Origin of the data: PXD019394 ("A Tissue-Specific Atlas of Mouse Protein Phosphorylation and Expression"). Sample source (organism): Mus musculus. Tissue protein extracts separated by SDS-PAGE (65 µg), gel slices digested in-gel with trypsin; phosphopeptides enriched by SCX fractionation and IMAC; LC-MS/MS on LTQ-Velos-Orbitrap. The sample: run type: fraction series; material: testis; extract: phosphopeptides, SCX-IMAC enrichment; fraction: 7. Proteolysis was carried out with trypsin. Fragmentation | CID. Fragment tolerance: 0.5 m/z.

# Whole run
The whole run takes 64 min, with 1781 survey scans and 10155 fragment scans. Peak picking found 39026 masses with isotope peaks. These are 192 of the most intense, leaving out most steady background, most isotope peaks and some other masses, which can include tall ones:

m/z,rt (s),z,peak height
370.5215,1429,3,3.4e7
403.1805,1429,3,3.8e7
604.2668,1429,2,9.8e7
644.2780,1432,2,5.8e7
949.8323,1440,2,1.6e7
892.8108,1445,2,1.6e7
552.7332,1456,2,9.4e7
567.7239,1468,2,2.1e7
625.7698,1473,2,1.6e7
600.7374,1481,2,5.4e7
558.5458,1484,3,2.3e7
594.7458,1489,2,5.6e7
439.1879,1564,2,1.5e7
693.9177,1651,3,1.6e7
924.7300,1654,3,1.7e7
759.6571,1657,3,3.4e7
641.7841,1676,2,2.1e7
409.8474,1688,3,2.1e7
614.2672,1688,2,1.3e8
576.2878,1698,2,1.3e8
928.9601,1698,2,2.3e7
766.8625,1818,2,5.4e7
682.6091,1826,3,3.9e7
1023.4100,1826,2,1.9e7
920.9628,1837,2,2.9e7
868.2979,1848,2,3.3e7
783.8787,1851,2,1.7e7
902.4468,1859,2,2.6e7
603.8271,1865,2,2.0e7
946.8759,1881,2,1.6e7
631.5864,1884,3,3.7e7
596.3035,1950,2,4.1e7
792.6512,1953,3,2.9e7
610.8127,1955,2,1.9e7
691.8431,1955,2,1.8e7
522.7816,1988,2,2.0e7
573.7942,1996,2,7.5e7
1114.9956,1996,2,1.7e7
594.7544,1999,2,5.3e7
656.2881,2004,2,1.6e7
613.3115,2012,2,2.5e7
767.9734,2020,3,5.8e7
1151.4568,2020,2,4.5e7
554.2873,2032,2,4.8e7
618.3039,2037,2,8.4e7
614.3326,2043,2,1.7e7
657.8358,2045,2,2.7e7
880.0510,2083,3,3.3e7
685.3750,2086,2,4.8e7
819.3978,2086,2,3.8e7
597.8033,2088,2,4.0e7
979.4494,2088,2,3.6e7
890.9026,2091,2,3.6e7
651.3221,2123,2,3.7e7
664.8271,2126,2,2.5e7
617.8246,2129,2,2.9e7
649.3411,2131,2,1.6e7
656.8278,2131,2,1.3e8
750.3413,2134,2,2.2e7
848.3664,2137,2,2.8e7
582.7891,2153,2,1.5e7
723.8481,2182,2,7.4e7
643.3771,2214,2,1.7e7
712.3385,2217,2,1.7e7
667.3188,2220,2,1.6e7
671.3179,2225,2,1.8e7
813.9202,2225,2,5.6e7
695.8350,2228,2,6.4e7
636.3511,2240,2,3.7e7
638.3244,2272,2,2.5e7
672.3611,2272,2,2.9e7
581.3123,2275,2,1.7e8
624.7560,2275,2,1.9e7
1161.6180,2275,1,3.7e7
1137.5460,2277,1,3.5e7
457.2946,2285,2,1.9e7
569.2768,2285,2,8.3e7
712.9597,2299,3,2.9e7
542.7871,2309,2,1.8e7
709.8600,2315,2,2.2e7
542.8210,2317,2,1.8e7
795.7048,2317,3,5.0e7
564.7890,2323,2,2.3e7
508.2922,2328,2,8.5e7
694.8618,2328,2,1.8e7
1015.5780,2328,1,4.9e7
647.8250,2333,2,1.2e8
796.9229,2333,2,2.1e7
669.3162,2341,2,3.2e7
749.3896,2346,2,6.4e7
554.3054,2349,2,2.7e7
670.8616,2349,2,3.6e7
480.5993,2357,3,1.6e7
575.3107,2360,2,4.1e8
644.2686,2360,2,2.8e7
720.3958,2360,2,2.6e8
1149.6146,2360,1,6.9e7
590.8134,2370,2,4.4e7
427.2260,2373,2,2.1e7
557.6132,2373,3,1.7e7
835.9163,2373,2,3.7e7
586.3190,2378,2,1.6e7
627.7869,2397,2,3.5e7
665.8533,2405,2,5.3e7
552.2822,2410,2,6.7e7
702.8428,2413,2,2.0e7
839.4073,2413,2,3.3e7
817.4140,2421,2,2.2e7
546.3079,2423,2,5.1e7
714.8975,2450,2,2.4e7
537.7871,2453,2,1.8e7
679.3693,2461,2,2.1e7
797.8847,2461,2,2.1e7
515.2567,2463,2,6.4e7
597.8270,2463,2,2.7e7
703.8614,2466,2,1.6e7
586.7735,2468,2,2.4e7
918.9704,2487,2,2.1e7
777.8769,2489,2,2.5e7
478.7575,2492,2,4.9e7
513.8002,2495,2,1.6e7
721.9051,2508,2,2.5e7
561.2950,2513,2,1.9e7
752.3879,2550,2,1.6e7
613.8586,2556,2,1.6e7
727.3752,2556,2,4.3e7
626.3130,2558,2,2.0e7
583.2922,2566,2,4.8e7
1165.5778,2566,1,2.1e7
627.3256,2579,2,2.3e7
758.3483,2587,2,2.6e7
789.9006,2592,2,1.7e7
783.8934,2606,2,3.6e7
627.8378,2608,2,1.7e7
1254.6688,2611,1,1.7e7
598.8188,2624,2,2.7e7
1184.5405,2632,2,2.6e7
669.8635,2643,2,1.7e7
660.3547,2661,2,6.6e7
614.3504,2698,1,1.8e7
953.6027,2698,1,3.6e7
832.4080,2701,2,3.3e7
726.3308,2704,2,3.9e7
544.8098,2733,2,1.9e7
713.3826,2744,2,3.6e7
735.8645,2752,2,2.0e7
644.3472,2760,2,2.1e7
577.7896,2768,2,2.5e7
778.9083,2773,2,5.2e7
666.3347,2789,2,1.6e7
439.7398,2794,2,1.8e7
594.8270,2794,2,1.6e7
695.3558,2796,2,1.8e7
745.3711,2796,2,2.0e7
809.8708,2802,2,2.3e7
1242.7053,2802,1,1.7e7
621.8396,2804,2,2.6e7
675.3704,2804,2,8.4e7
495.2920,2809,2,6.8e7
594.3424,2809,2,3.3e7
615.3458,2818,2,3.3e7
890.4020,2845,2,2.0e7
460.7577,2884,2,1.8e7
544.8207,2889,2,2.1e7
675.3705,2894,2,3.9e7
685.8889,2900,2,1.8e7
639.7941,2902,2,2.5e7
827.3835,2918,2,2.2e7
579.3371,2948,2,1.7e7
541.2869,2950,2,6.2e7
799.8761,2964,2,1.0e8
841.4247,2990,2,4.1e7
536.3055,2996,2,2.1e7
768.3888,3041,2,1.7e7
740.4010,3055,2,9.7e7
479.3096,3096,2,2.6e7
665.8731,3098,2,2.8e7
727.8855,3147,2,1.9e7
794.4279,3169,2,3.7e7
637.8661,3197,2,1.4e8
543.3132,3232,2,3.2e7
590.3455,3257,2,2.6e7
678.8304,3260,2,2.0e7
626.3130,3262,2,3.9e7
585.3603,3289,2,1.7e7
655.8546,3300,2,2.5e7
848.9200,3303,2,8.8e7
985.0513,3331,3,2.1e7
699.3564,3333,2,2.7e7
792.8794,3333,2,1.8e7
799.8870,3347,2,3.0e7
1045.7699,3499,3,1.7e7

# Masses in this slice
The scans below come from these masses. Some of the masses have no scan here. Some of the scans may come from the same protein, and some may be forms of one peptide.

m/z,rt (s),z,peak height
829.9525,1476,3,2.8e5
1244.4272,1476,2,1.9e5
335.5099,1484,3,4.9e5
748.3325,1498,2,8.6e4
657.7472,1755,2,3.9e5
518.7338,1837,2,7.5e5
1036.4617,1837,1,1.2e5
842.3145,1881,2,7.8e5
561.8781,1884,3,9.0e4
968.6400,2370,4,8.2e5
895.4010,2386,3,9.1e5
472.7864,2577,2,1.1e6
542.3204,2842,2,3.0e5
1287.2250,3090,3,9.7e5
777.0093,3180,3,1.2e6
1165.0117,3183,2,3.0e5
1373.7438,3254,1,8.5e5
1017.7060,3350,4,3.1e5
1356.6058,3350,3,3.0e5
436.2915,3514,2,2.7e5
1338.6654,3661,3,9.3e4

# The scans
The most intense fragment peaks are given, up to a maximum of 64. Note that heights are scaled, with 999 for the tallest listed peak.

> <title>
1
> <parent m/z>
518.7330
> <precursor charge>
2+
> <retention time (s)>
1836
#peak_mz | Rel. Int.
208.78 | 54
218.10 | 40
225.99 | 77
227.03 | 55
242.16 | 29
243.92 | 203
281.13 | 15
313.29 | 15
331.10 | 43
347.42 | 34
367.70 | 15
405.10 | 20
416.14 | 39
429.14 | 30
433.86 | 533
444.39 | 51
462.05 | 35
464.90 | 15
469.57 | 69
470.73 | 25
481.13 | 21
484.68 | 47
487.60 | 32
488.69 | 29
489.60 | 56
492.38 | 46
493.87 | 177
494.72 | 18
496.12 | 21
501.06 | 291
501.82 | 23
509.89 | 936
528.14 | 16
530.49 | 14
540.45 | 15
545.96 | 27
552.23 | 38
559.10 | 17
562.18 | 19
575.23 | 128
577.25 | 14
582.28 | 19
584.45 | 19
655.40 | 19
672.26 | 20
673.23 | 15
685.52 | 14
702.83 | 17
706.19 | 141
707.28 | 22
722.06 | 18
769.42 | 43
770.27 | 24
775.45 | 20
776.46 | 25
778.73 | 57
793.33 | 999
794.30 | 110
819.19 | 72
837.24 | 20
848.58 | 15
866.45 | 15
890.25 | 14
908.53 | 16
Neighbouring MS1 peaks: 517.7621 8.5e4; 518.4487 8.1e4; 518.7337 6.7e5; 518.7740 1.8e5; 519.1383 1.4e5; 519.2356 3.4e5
Likeliest peptide: DQSMDLEAK
Reliability: confident
Close rivals: n/a
Identified fragments: 218.10 is y2, 225.99 is b2-H2O, 243.92 is b2, 331.10 is b3, 462.05 is b4, 509.89 is precursor-H2O^2, 575.23 is y5, 706.19 is y6, 707.28 is y6 isotope, 793.33 is y7, 794.30 is y7 isotope, 819.19 is b7

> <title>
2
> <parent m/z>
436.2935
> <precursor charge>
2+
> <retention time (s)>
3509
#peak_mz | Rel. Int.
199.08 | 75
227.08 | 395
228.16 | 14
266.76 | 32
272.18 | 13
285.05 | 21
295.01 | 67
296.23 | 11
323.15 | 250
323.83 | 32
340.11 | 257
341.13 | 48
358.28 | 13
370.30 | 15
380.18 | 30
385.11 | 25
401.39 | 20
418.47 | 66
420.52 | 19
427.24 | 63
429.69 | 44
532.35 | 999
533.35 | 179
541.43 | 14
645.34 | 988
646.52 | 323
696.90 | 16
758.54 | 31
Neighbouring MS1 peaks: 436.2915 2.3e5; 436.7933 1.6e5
Likeliest peptide: LLLPLFR
Reliability: leaning
Close rivals: n/a
Identified fragments: 199.08 is a2, 227.08 is b2, 266.76 is y4^2, 323.15 is y5^2 or b3-NH3, 340.11 is b3, 427.24 is precursor-H2O^2, 532.35 is y4, 533.35 is y4 isotope, 645.34 is y5, 646.52 is y5 isotope, 758.54 is y6

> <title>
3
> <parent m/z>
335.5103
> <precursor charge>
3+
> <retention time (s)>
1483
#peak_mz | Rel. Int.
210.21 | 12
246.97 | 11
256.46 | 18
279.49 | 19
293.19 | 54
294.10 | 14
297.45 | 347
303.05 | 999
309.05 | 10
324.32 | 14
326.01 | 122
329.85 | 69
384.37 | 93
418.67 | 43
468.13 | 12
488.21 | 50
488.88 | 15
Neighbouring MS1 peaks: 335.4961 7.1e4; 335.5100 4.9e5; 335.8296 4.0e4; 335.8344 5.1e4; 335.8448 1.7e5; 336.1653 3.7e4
Likeliest peptide: GVMLWGWR
Reliability: leaning
Close rivals: n/a
Identified fragments: 303.05 is y4^2, 329.85 is precursor-H2O^3

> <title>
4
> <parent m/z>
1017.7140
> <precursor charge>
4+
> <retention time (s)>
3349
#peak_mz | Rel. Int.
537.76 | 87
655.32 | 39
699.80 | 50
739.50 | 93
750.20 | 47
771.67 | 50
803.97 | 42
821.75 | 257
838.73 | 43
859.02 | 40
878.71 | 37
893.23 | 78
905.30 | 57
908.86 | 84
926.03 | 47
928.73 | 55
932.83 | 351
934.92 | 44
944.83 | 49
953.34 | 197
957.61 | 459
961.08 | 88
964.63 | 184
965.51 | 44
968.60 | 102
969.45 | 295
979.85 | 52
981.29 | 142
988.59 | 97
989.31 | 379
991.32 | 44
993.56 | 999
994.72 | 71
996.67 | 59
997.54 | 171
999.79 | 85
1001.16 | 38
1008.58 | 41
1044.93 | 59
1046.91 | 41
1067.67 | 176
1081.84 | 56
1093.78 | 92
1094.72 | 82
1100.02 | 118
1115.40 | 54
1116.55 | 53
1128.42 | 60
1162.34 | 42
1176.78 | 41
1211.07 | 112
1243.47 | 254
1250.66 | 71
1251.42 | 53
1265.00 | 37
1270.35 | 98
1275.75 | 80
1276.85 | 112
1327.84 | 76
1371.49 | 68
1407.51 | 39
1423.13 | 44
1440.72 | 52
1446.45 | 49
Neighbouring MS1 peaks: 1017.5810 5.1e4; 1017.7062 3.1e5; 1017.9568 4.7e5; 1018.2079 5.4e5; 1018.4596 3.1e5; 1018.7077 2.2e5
Likeliest peptide: LEPSKSEPLPTFNQFS(+79.97)PIS(+79.97)S(+79.97)PEPEDPVKDNGFGIK
Reliability: fairly confident
Close rivals: n/a
Identified fragments: 537.76 is y10^2, 821.75 is y15^2, 893.23 is b16-H3PO4^2, 964.63 is b9-NH3, 965.51 is b9-NH3 isotope, 981.29 is b9 or b17-H2O^2, 988.59 is y17^2, 993.56 is precursor-H3PO4^4, 1046.91 is b18^2, 1067.67 is y27^3, 1081.84 is b19-H3PO4^2, 1093.78 is y19^2, 1100.02 is y28^3, 1250.66 is y21^2, 1371.49 is y23^2, 1440.72 is b13

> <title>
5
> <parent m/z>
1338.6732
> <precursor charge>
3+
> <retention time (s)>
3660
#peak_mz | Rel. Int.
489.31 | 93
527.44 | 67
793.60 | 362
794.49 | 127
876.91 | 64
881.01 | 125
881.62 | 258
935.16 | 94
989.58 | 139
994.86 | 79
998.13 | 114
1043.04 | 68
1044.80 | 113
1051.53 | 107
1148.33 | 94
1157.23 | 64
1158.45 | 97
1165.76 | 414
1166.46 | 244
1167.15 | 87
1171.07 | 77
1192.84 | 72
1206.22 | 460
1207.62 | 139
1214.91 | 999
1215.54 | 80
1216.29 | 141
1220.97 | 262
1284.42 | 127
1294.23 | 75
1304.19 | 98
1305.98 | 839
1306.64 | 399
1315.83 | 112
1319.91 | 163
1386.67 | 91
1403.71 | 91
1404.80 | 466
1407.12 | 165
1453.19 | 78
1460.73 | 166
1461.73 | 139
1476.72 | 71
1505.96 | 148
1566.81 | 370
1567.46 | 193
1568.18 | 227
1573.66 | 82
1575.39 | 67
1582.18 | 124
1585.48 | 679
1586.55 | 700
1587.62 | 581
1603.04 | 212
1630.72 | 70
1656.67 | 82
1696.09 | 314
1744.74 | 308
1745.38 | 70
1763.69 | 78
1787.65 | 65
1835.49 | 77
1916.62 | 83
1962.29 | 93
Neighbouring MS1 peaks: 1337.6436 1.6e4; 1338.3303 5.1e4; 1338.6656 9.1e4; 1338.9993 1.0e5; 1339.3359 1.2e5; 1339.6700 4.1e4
Likeliest peptide: RQEIPSGLPDISLS(+79.97)PLNMAQEAPPIC(+57.02)DSQSLVQITK isolated at M+1
Reliability: leaning
Close rivals: RQEIPSGLPDISLS(+79.97)PLN(+0.98)MAQEAPPIC(+57.02)DSQSLVQITK - doubtful; RQEIPSGLPDIS(+79.97)LSPLNMAQEAPPIC(+57.02)DSQSLVQITK isolated at M+1 - doubtful
Identified fragments (best match): 489.31 is y4, 527.44 is b4, 793.60 is y14^2, 881.62 is b8, 1165.76 is b22-H3PO4^2, 1214.91 is b22^2, 1220.97 is y22^2, 1304.19 is y23^2, 1305.98 is precursor-H3PO4^3, 1460.73 is y26^2, 1505.96 is b27^2, 1566.81 is y28^2, 1573.66 is b14, 1585.48 is y14, 1586.55 is y14 isotope, 1603.04 is y30-H3PO4^2, 1656.67 is y15 or b30^2

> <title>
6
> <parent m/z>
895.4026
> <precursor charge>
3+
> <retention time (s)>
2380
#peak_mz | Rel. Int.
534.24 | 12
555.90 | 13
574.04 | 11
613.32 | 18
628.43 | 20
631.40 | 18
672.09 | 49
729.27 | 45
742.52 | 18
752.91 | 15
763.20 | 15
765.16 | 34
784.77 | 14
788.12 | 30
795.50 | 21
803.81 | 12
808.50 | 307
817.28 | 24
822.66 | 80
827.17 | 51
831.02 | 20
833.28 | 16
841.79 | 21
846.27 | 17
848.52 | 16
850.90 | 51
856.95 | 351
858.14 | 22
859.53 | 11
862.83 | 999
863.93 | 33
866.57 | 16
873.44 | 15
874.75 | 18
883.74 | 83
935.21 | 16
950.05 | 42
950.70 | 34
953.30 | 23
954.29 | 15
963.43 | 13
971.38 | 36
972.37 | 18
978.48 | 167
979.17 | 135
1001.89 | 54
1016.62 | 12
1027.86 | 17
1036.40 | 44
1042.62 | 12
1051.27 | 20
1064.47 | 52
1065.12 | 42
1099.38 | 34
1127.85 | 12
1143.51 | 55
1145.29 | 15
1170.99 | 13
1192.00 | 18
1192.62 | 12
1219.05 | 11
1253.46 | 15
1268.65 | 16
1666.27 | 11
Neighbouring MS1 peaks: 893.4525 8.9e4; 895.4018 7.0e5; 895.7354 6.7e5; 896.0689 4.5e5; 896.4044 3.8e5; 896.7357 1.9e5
Likeliest peptide: MGS(+79.97)GGSGDGPSVSWSQQTRPAAAVTGR
Reliability: tentative
Close rivals: MGSGGS(+79.97)GDGPSVSWSQQTRPAAAVTGR - tentative
Positional isomers that this scan does not fully resolve.
Identified fragments (best match): 729.27 is b8, 765.16 is y14^2, 808.50 is y15^2, 862.83 is precursor-H3PO4^3, 950.05 is y18^2, 978.48 is y19^2, 1036.40 is y20^2, 1064.47 is y21^2

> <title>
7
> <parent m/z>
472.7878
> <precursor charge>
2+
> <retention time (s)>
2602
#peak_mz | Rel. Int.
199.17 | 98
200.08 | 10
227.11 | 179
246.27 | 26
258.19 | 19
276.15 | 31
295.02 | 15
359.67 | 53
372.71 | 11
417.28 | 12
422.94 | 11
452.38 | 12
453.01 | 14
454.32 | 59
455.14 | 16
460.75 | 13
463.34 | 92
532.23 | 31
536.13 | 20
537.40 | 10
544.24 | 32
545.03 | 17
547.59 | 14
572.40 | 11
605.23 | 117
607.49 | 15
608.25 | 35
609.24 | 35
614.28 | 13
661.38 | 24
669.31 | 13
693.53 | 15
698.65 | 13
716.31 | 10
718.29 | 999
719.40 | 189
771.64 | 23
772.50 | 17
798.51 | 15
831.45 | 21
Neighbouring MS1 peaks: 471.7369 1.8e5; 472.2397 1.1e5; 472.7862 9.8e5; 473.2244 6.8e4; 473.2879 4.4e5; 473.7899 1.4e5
Likeliest peptide: LLIESLEK
Reliability: leaning
Close rivals: n/a
Identified fragments: 199.17 is a2, 227.11 is b2, 276.15 is y2, 359.67 is y6^2, 605.23 is y5, 718.29 is y6, 719.40 is y6 isotope, 831.45 is y7

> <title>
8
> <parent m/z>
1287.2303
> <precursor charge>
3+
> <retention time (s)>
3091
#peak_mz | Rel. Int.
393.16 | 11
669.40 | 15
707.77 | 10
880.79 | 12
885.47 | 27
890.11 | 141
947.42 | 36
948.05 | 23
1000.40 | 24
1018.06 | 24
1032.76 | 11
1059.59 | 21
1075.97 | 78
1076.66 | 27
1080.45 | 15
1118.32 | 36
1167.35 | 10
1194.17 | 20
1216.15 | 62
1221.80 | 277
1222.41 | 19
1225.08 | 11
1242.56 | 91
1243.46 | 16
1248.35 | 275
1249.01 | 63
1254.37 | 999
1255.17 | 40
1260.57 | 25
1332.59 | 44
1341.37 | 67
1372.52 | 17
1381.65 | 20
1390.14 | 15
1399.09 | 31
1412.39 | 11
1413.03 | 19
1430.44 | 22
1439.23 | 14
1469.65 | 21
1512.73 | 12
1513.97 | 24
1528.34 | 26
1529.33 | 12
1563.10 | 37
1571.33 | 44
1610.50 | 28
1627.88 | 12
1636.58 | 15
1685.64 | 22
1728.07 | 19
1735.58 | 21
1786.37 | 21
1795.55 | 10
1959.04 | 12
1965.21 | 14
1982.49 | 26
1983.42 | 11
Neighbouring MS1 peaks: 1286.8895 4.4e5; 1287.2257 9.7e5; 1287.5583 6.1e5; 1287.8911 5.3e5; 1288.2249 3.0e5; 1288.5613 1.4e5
Likeliest peptide: TC(+57.02)EGRLS(+79.97)VDS(+79.97)QEADSGLDSGTERFPSISESLVNR isolated at M+1
Reliability: tentative
Close rivals: T(+79.97)C(+57.02)EGRLSVDS(+79.97)QEADSGLDSGTERFPSISESLVNR isolated at M+1 - doubtful; TC(+57.02)EGRLS(+79.97)VDS(+79.97)Q(+0.98)EADSGLDSGTERFPSISESLVNR - doubtful; T(+79.97)C(+57.02)EGRLS(+79.97)VDSQEADSGLDSGTERFPSISESLVNR isolated at M+1 - doubtful
Identified fragments (best match): 885.47 is b8-H3PO4, 890.11 is y16^2, 947.42 is y17^2, 1000.40 is b9-H3PO4, 1248.35 is b10-NH3, 1254.37 is precursor-H3PO4^3, 1332.59 is y25-H3PO4^2, 1528.34 is b27^2, 1610.50 is b14-H3PO4, 1685.64 is y31-H3PO4^2

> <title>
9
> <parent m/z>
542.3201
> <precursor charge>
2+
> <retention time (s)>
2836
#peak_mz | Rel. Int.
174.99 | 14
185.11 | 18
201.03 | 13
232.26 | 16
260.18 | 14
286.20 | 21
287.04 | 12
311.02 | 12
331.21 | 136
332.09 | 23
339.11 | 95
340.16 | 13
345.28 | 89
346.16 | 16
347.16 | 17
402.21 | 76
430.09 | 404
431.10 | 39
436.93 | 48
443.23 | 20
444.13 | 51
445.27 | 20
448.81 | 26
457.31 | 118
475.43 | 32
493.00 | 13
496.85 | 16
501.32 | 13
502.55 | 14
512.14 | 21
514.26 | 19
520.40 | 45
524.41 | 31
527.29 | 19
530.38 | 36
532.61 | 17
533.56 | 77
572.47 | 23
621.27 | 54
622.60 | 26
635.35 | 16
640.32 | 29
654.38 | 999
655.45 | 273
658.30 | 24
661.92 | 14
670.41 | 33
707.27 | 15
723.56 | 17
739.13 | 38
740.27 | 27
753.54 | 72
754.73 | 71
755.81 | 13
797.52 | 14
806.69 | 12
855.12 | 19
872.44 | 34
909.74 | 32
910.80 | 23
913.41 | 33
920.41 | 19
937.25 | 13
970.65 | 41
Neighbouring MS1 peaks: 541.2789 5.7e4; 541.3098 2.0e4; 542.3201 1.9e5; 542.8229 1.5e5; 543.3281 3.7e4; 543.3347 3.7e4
Likeliest peptide: LGC(+57.02)VPLVGLR
Reliability: confident
Close rivals: n/a
Identified fragments: 331.21 is b3, 345.28 is y3, 402.21 is a4, 430.09 is b4, 431.10 is b4 isotope, 444.13 is y4, 445.27 is y4 isotope, 457.31 is y8^2, 640.32 is b6, 654.38 is y6, 655.45 is y6 isotope, 753.54 is y7, 913.41 is y8, 970.65 is y9

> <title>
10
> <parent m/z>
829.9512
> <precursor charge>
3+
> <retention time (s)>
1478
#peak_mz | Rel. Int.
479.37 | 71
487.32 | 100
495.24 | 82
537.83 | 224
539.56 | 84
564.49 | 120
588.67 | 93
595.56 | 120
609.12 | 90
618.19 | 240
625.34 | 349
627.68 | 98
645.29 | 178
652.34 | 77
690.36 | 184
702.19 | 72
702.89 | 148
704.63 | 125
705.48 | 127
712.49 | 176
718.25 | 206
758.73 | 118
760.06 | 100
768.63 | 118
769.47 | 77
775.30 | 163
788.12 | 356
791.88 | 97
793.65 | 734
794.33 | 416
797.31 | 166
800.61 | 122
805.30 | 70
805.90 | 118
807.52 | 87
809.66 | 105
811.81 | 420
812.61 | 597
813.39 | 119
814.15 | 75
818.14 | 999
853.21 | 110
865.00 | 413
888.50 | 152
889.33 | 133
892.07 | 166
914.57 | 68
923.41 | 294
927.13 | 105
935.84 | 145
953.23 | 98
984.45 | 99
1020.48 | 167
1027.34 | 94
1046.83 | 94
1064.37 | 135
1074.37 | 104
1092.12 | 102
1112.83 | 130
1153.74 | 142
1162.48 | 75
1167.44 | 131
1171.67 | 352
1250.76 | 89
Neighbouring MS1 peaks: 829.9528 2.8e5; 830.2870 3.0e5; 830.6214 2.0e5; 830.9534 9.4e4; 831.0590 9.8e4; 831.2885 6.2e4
Likeliest peptide: MDPNC(+57.02)SC(+57.02)STGGSC(+57.02)TC(+57.02)TSSC(+57.02)AC(+57.02)K
Reliability: confident
Close rivals: n/a
Identified fragments: 487.32 is y8^2, 618.19 is b5, 625.34 is y5, 627.68 is b12^2, 652.34 is y11-H2O^2, 718.25 is y13^2, 768.63 is y14^2, 812.61 is y15^2, 923.41 is b17-H2O^2, 935.84 is y17^2, 1074.37 is y9, 1162.48 is b21-H2O^2, 1167.44 is b11, 1171.67 is b21^2

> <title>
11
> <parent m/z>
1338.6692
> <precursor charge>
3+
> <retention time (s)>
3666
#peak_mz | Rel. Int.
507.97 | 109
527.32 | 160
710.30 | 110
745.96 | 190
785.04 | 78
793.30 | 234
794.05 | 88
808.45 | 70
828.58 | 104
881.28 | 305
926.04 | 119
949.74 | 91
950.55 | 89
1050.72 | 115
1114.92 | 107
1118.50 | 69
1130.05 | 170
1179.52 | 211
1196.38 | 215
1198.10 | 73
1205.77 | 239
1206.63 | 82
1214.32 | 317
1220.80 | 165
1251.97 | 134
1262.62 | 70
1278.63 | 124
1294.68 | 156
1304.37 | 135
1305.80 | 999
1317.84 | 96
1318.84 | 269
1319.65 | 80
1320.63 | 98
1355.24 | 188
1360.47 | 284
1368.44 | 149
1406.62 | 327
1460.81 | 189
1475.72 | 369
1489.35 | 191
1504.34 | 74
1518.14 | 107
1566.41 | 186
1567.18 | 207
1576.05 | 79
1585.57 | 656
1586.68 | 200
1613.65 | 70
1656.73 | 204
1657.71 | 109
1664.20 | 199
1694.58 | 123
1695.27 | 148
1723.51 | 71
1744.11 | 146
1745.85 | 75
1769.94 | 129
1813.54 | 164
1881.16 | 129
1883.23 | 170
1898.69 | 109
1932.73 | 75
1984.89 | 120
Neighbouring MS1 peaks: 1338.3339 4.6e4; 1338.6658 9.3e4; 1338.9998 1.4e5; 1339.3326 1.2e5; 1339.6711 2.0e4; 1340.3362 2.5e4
Likeliest peptide: RQEIPSGLPDISLS(+79.97)PLNMAQEAPPIC(+57.02)DSQSLVQITK isolated at M+1
Reliability: leaning
Close rivals: RQEIPSGLPDIS(+79.97)LSPLNMAQEAPPIC(+57.02)DSQSLVQITK isolated at M+1 - doubtful; RQEIPSGLPDISLS(+79.97)PLN(+0.98)MAQEAPPIC(+57.02)DSQSLVQITK - doubtful
Identified fragments (best match): 527.32 is b4, 793.30 is y14^2, 881.28 is b8, 949.74 is b17^2, 1050.72 is b19^2, 1114.92 is b20^2, 1118.50 is y10, 1130.05 is b21-H3PO4^2, 1179.52 is b21^2, 1214.32 is b22^2 or b23-H3PO4^2, 1220.80 is y22^2, 1262.62 is b24-H3PO4^2, 1278.63 is y11, 1304.37 is y23^2, 1305.80 is precursor-H3PO4^3, 1355.24 is y25-H3PO4^2, 1360.47 is y24^2, 1368.44 is b25^2, 1406.62 is b13, 1460.81 is y26^2, 1475.72 is b14-H3PO4, 1518.14 is y27^2, 1567.18 is y28^2, 1585.57 is y14, 1586.68 is y14 isotope, 1613.65 is b29^2, 1656.73 is y15 or b30^2, 1664.20 is b31-H3PO4^2, 1695.27 is y31^2, 1744.11 is y32^2, 1883.23 is b34^2, 1984.89 is y18

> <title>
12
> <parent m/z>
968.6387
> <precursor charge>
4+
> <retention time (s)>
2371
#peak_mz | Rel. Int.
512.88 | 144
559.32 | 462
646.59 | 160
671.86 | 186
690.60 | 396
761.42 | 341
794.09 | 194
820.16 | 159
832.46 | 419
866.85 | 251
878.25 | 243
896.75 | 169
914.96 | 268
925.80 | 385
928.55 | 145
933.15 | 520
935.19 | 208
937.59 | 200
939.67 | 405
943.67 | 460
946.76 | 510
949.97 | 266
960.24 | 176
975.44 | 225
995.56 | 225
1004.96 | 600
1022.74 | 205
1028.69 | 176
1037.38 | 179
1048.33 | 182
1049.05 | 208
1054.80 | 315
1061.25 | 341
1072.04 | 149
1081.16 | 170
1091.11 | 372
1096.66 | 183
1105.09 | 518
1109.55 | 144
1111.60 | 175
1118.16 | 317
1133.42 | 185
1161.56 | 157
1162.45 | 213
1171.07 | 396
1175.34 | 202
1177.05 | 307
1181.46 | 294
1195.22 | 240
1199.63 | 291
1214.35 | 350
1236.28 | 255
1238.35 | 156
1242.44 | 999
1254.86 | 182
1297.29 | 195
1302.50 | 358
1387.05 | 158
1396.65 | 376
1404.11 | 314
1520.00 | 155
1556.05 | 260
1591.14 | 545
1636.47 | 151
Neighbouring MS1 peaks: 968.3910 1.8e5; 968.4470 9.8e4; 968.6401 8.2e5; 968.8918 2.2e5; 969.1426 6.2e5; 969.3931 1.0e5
Likeliest peptide: MVIEEVENS(+79.97)GDEGGKGS(+79.97)ADEREDGGSDEAAMGNIQK isolated at M+1
Reliability: tentative
Close rivals: MVIEEVENS(+79.97)GDEGGKGSADEREDGGS(+79.97)DEAAMGNIQK isolated at M+1 - doubtful; MVIEEVENSGDEGGKGS(+79.97)ADEREDGGS(+79.97)DEAAMGNIQK isolated at M+1 - doubtful
Positional isomers that this scan does not fully resolve.
Identified fragments (best match): 559.32 is y5, 690.60 is y6, 761.42 is y7, 832.46 is y8, 975.44 is b18^2, 1004.96 is b29-H3PO4^3, 1048.33 is b20-H3PO4^2, 1061.25 is b30^3, 1105.09 is b31^3, 1111.60 is b9, 1175.34 is b21^2, 1199.63 is b34^3, 1214.35 is y34^3, 1242.44 is b35^3, 1520.00 is b28^2, 1556.05 is b29^2, 1591.14 is b30^2

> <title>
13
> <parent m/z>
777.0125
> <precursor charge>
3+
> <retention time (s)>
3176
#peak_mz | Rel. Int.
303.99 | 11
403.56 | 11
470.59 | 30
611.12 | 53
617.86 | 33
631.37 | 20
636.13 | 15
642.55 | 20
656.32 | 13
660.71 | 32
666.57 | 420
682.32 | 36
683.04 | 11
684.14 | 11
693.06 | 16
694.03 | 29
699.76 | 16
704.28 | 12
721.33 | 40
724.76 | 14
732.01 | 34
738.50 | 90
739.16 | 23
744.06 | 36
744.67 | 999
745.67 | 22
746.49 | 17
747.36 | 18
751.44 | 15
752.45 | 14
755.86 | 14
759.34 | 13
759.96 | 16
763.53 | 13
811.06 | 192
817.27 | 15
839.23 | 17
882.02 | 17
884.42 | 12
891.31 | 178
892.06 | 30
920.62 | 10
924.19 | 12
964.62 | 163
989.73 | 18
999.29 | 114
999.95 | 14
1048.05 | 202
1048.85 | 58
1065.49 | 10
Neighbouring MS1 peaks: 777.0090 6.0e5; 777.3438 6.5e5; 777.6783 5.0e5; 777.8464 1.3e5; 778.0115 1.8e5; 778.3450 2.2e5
Likeliest peptide: AYS(+79.97)FC(+57.02)GTVEYMAPEVVNRR
Reliability: fairly confident
Close rivals: n/a
Identified fragments: 611.12 is b5-H3PO4, 617.86 is y10^2, 666.57 is y17-H3PO4^3, 732.01 is y12^2, 744.67 is precursor-H3PO4^3, 811.06 is y14^2, 891.31 is y15^2, 964.62 is y16^2, 999.29 is y17-H3PO4^2, 1048.05 is y17^2

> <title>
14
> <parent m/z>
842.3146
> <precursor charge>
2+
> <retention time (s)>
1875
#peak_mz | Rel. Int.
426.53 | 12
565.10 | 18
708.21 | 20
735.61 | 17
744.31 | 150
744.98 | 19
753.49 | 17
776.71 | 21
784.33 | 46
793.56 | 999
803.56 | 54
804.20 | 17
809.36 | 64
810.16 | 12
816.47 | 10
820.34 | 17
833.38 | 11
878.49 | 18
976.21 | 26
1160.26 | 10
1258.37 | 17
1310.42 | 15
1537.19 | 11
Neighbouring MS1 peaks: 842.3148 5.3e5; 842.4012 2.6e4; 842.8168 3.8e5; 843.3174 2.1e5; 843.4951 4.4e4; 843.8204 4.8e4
Likeliest peptide: AKILS(+79.97)DS(+79.97)EDC(+57.02)EEK
Reliability: confident
Close rivals: n/a
Identified fragments: 708.21 is b6, 793.56 is precursor-H3PO4^2, 809.36 is y6, 976.21 is y7, 1160.26 is y9-H3PO4, 1310.42 is b11-H3PO4

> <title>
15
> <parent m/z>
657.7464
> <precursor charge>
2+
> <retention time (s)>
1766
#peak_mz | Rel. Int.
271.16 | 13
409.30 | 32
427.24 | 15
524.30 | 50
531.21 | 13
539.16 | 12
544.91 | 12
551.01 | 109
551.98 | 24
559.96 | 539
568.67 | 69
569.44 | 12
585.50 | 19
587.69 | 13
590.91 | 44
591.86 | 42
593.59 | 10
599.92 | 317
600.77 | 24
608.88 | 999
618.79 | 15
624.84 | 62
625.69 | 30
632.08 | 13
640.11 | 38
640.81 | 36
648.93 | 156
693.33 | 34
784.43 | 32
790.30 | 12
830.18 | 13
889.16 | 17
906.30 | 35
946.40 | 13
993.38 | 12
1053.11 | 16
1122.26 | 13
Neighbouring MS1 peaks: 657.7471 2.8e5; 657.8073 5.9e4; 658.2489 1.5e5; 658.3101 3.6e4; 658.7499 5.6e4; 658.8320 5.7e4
Likeliest peptide: NRSS(+79.97)S(+79.97)VDSFR
Reliability: tentative
Close rivals: NRS(+79.97)SS(+79.97)VDSFR - tentative
Positional isomers that this scan does not fully resolve.
Identified fragments (best match): 409.30 is y3, 427.24 is b4-H3PO4, 524.30 is y4, 608.88 is precursor-H3PO4^2, 648.93 is precursor-H2O^2, 693.33 is b6-H3PO4, 906.30 is b7, 946.40 is y8-H3PO4, 993.38 is b8

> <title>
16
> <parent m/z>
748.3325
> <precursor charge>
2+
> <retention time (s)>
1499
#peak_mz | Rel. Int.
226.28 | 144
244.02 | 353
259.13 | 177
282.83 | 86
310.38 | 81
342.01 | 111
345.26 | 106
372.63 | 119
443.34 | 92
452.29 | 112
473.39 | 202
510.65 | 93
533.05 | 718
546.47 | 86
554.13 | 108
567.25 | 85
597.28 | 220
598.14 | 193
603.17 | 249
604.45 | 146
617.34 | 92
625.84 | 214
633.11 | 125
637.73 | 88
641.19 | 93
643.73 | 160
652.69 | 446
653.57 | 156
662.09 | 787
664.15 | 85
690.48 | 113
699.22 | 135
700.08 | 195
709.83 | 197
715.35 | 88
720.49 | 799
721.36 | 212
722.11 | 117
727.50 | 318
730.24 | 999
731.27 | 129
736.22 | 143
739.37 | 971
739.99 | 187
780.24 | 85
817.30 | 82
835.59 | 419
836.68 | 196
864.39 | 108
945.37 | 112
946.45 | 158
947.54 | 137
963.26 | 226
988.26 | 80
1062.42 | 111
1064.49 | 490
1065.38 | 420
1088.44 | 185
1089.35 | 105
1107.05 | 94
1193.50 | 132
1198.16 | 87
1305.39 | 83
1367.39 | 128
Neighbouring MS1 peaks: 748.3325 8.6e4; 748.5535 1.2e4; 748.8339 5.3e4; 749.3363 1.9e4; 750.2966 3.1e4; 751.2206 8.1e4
Likeliest peptide: (+42.01)-MEETQDSSSSKPK
Reliability: confident
Close rivals: n/a
Identified fragments: 244.02 is y2, 533.05 is b4, 546.47 is y5, 597.28 is y11^2, 633.11 is a5 or y6, 662.09 is y12^2, 720.49 is y7, 721.36 is y7 isotope, 739.37 is precursor-H2O^2, 817.30 is y8-H2O, 835.59 is y8, 836.68 is y8 isotope, 945.37 is y9-H2O, 946.45 is y9-NH3, 963.26 is y9, 1064.49 is y10, 1065.38 is y10 isotope, 1193.50 is y11

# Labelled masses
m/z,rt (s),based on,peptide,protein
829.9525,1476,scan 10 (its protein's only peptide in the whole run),MDPNC(+57.02)SC(+57.02)STGGSC(+57.02)TC(+57.02)TSSC(+57.02)AC(+57.02)K,Mt1 (rests on one peptide)
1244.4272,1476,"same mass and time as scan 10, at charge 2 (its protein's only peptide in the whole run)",MDPNC(+57.02)SC(+57.02)STGGSC(+57.02)TC(+57.02)TSSC(+57.02)AC(+57.02)K,Mt1 (rests on one peptide)
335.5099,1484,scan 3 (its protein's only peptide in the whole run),GVMLWGWR (uncertain),"Muc2, if the peptide is right (rests on one peptide)"
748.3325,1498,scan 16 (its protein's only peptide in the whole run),(+42.01)-MEETQDSSSSKPK,Gdpd4 (rests on one peptide)
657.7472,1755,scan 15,NRSS(+79.97)S(+79.97)VDSFR (site uncertain),Ccdc61
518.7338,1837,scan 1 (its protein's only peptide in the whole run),DQSMDLEAK,Espn (rests on one peptide)
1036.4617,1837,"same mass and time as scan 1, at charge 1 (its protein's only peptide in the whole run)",DQSMDLEAK,Espn (rests on one peptide)
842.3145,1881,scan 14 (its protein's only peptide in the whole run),AKILS(+79.97)DS(+79.97)EDC(+57.02)EEK,Brwd1 (rests on one peptide)
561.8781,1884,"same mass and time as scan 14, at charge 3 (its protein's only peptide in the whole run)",AKILS(+79.97)DS(+79.97)EDC(+57.02)EEK,Brwd1 (rests on one peptide)
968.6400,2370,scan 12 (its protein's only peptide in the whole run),MVIEEVENS(+79.97)GDEGGKGS(+79.97)ADEREDGGSDEAAMGNIQK isolated at M+1 (site uncertain),Spag1 (rests on one peptide)
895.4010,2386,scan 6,MGS(+79.97)GGSGDGPSVSWSQQTRPAAAVTGR (site uncertain),Ccdc61
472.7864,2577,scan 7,LLIESLEK (uncertain),"Tbc1d15, if the peptide is right"
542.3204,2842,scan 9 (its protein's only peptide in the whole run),LGC(+57.02)VPLVGLR,Trpd52l3 (rests on one peptide)
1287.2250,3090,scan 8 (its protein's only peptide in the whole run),TC(+57.02)EGRLS(+79.97)VDS(+79.97)QEADSGLDSGTERFPSISESLVNR isolated at M+1 (modification uncertain),Arhgef11 (rests on one peptide)
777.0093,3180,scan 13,AYS(+79.97)FC(+57.02)GTVEYMAPEVVNRR,Rps6ka3 (or a close relative)
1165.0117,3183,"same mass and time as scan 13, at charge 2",AYS(+79.97)FC(+57.02)GTVEYMAPEVVNRR,Rps6ka3 (or a close relative)
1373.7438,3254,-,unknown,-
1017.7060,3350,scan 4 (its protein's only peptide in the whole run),LEPSKSEPLPTFNQFS(+79.97)PIS(+79.97)S(+79.97)PEPEDPVKDNGFGIK,Znf592 (rests on one peptide)
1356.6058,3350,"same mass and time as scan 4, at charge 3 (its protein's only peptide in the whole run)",LEPSKSEPLPTFNQFS(+79.97)PIS(+79.97)S(+79.97)PEPEDPVKDNGFGIK,Znf592 (rests on one peptide)
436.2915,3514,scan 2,LLLPLFR (uncertain),-
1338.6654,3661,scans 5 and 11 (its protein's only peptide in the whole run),RQEIPSGLPDISLS(+79.97)PLNMAQEAPPIC(+57.02)DSQSLVQITK isolated at M+1 (modification uncertain),Brdt (rests on one peptide)

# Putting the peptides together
- Scans 6 and 15: 2 peptides of Centrosomal protein CCDC61 (Ccdc61, Q3UJV1). These scans cover residues 369-395 and 404-413 of its 511 residues.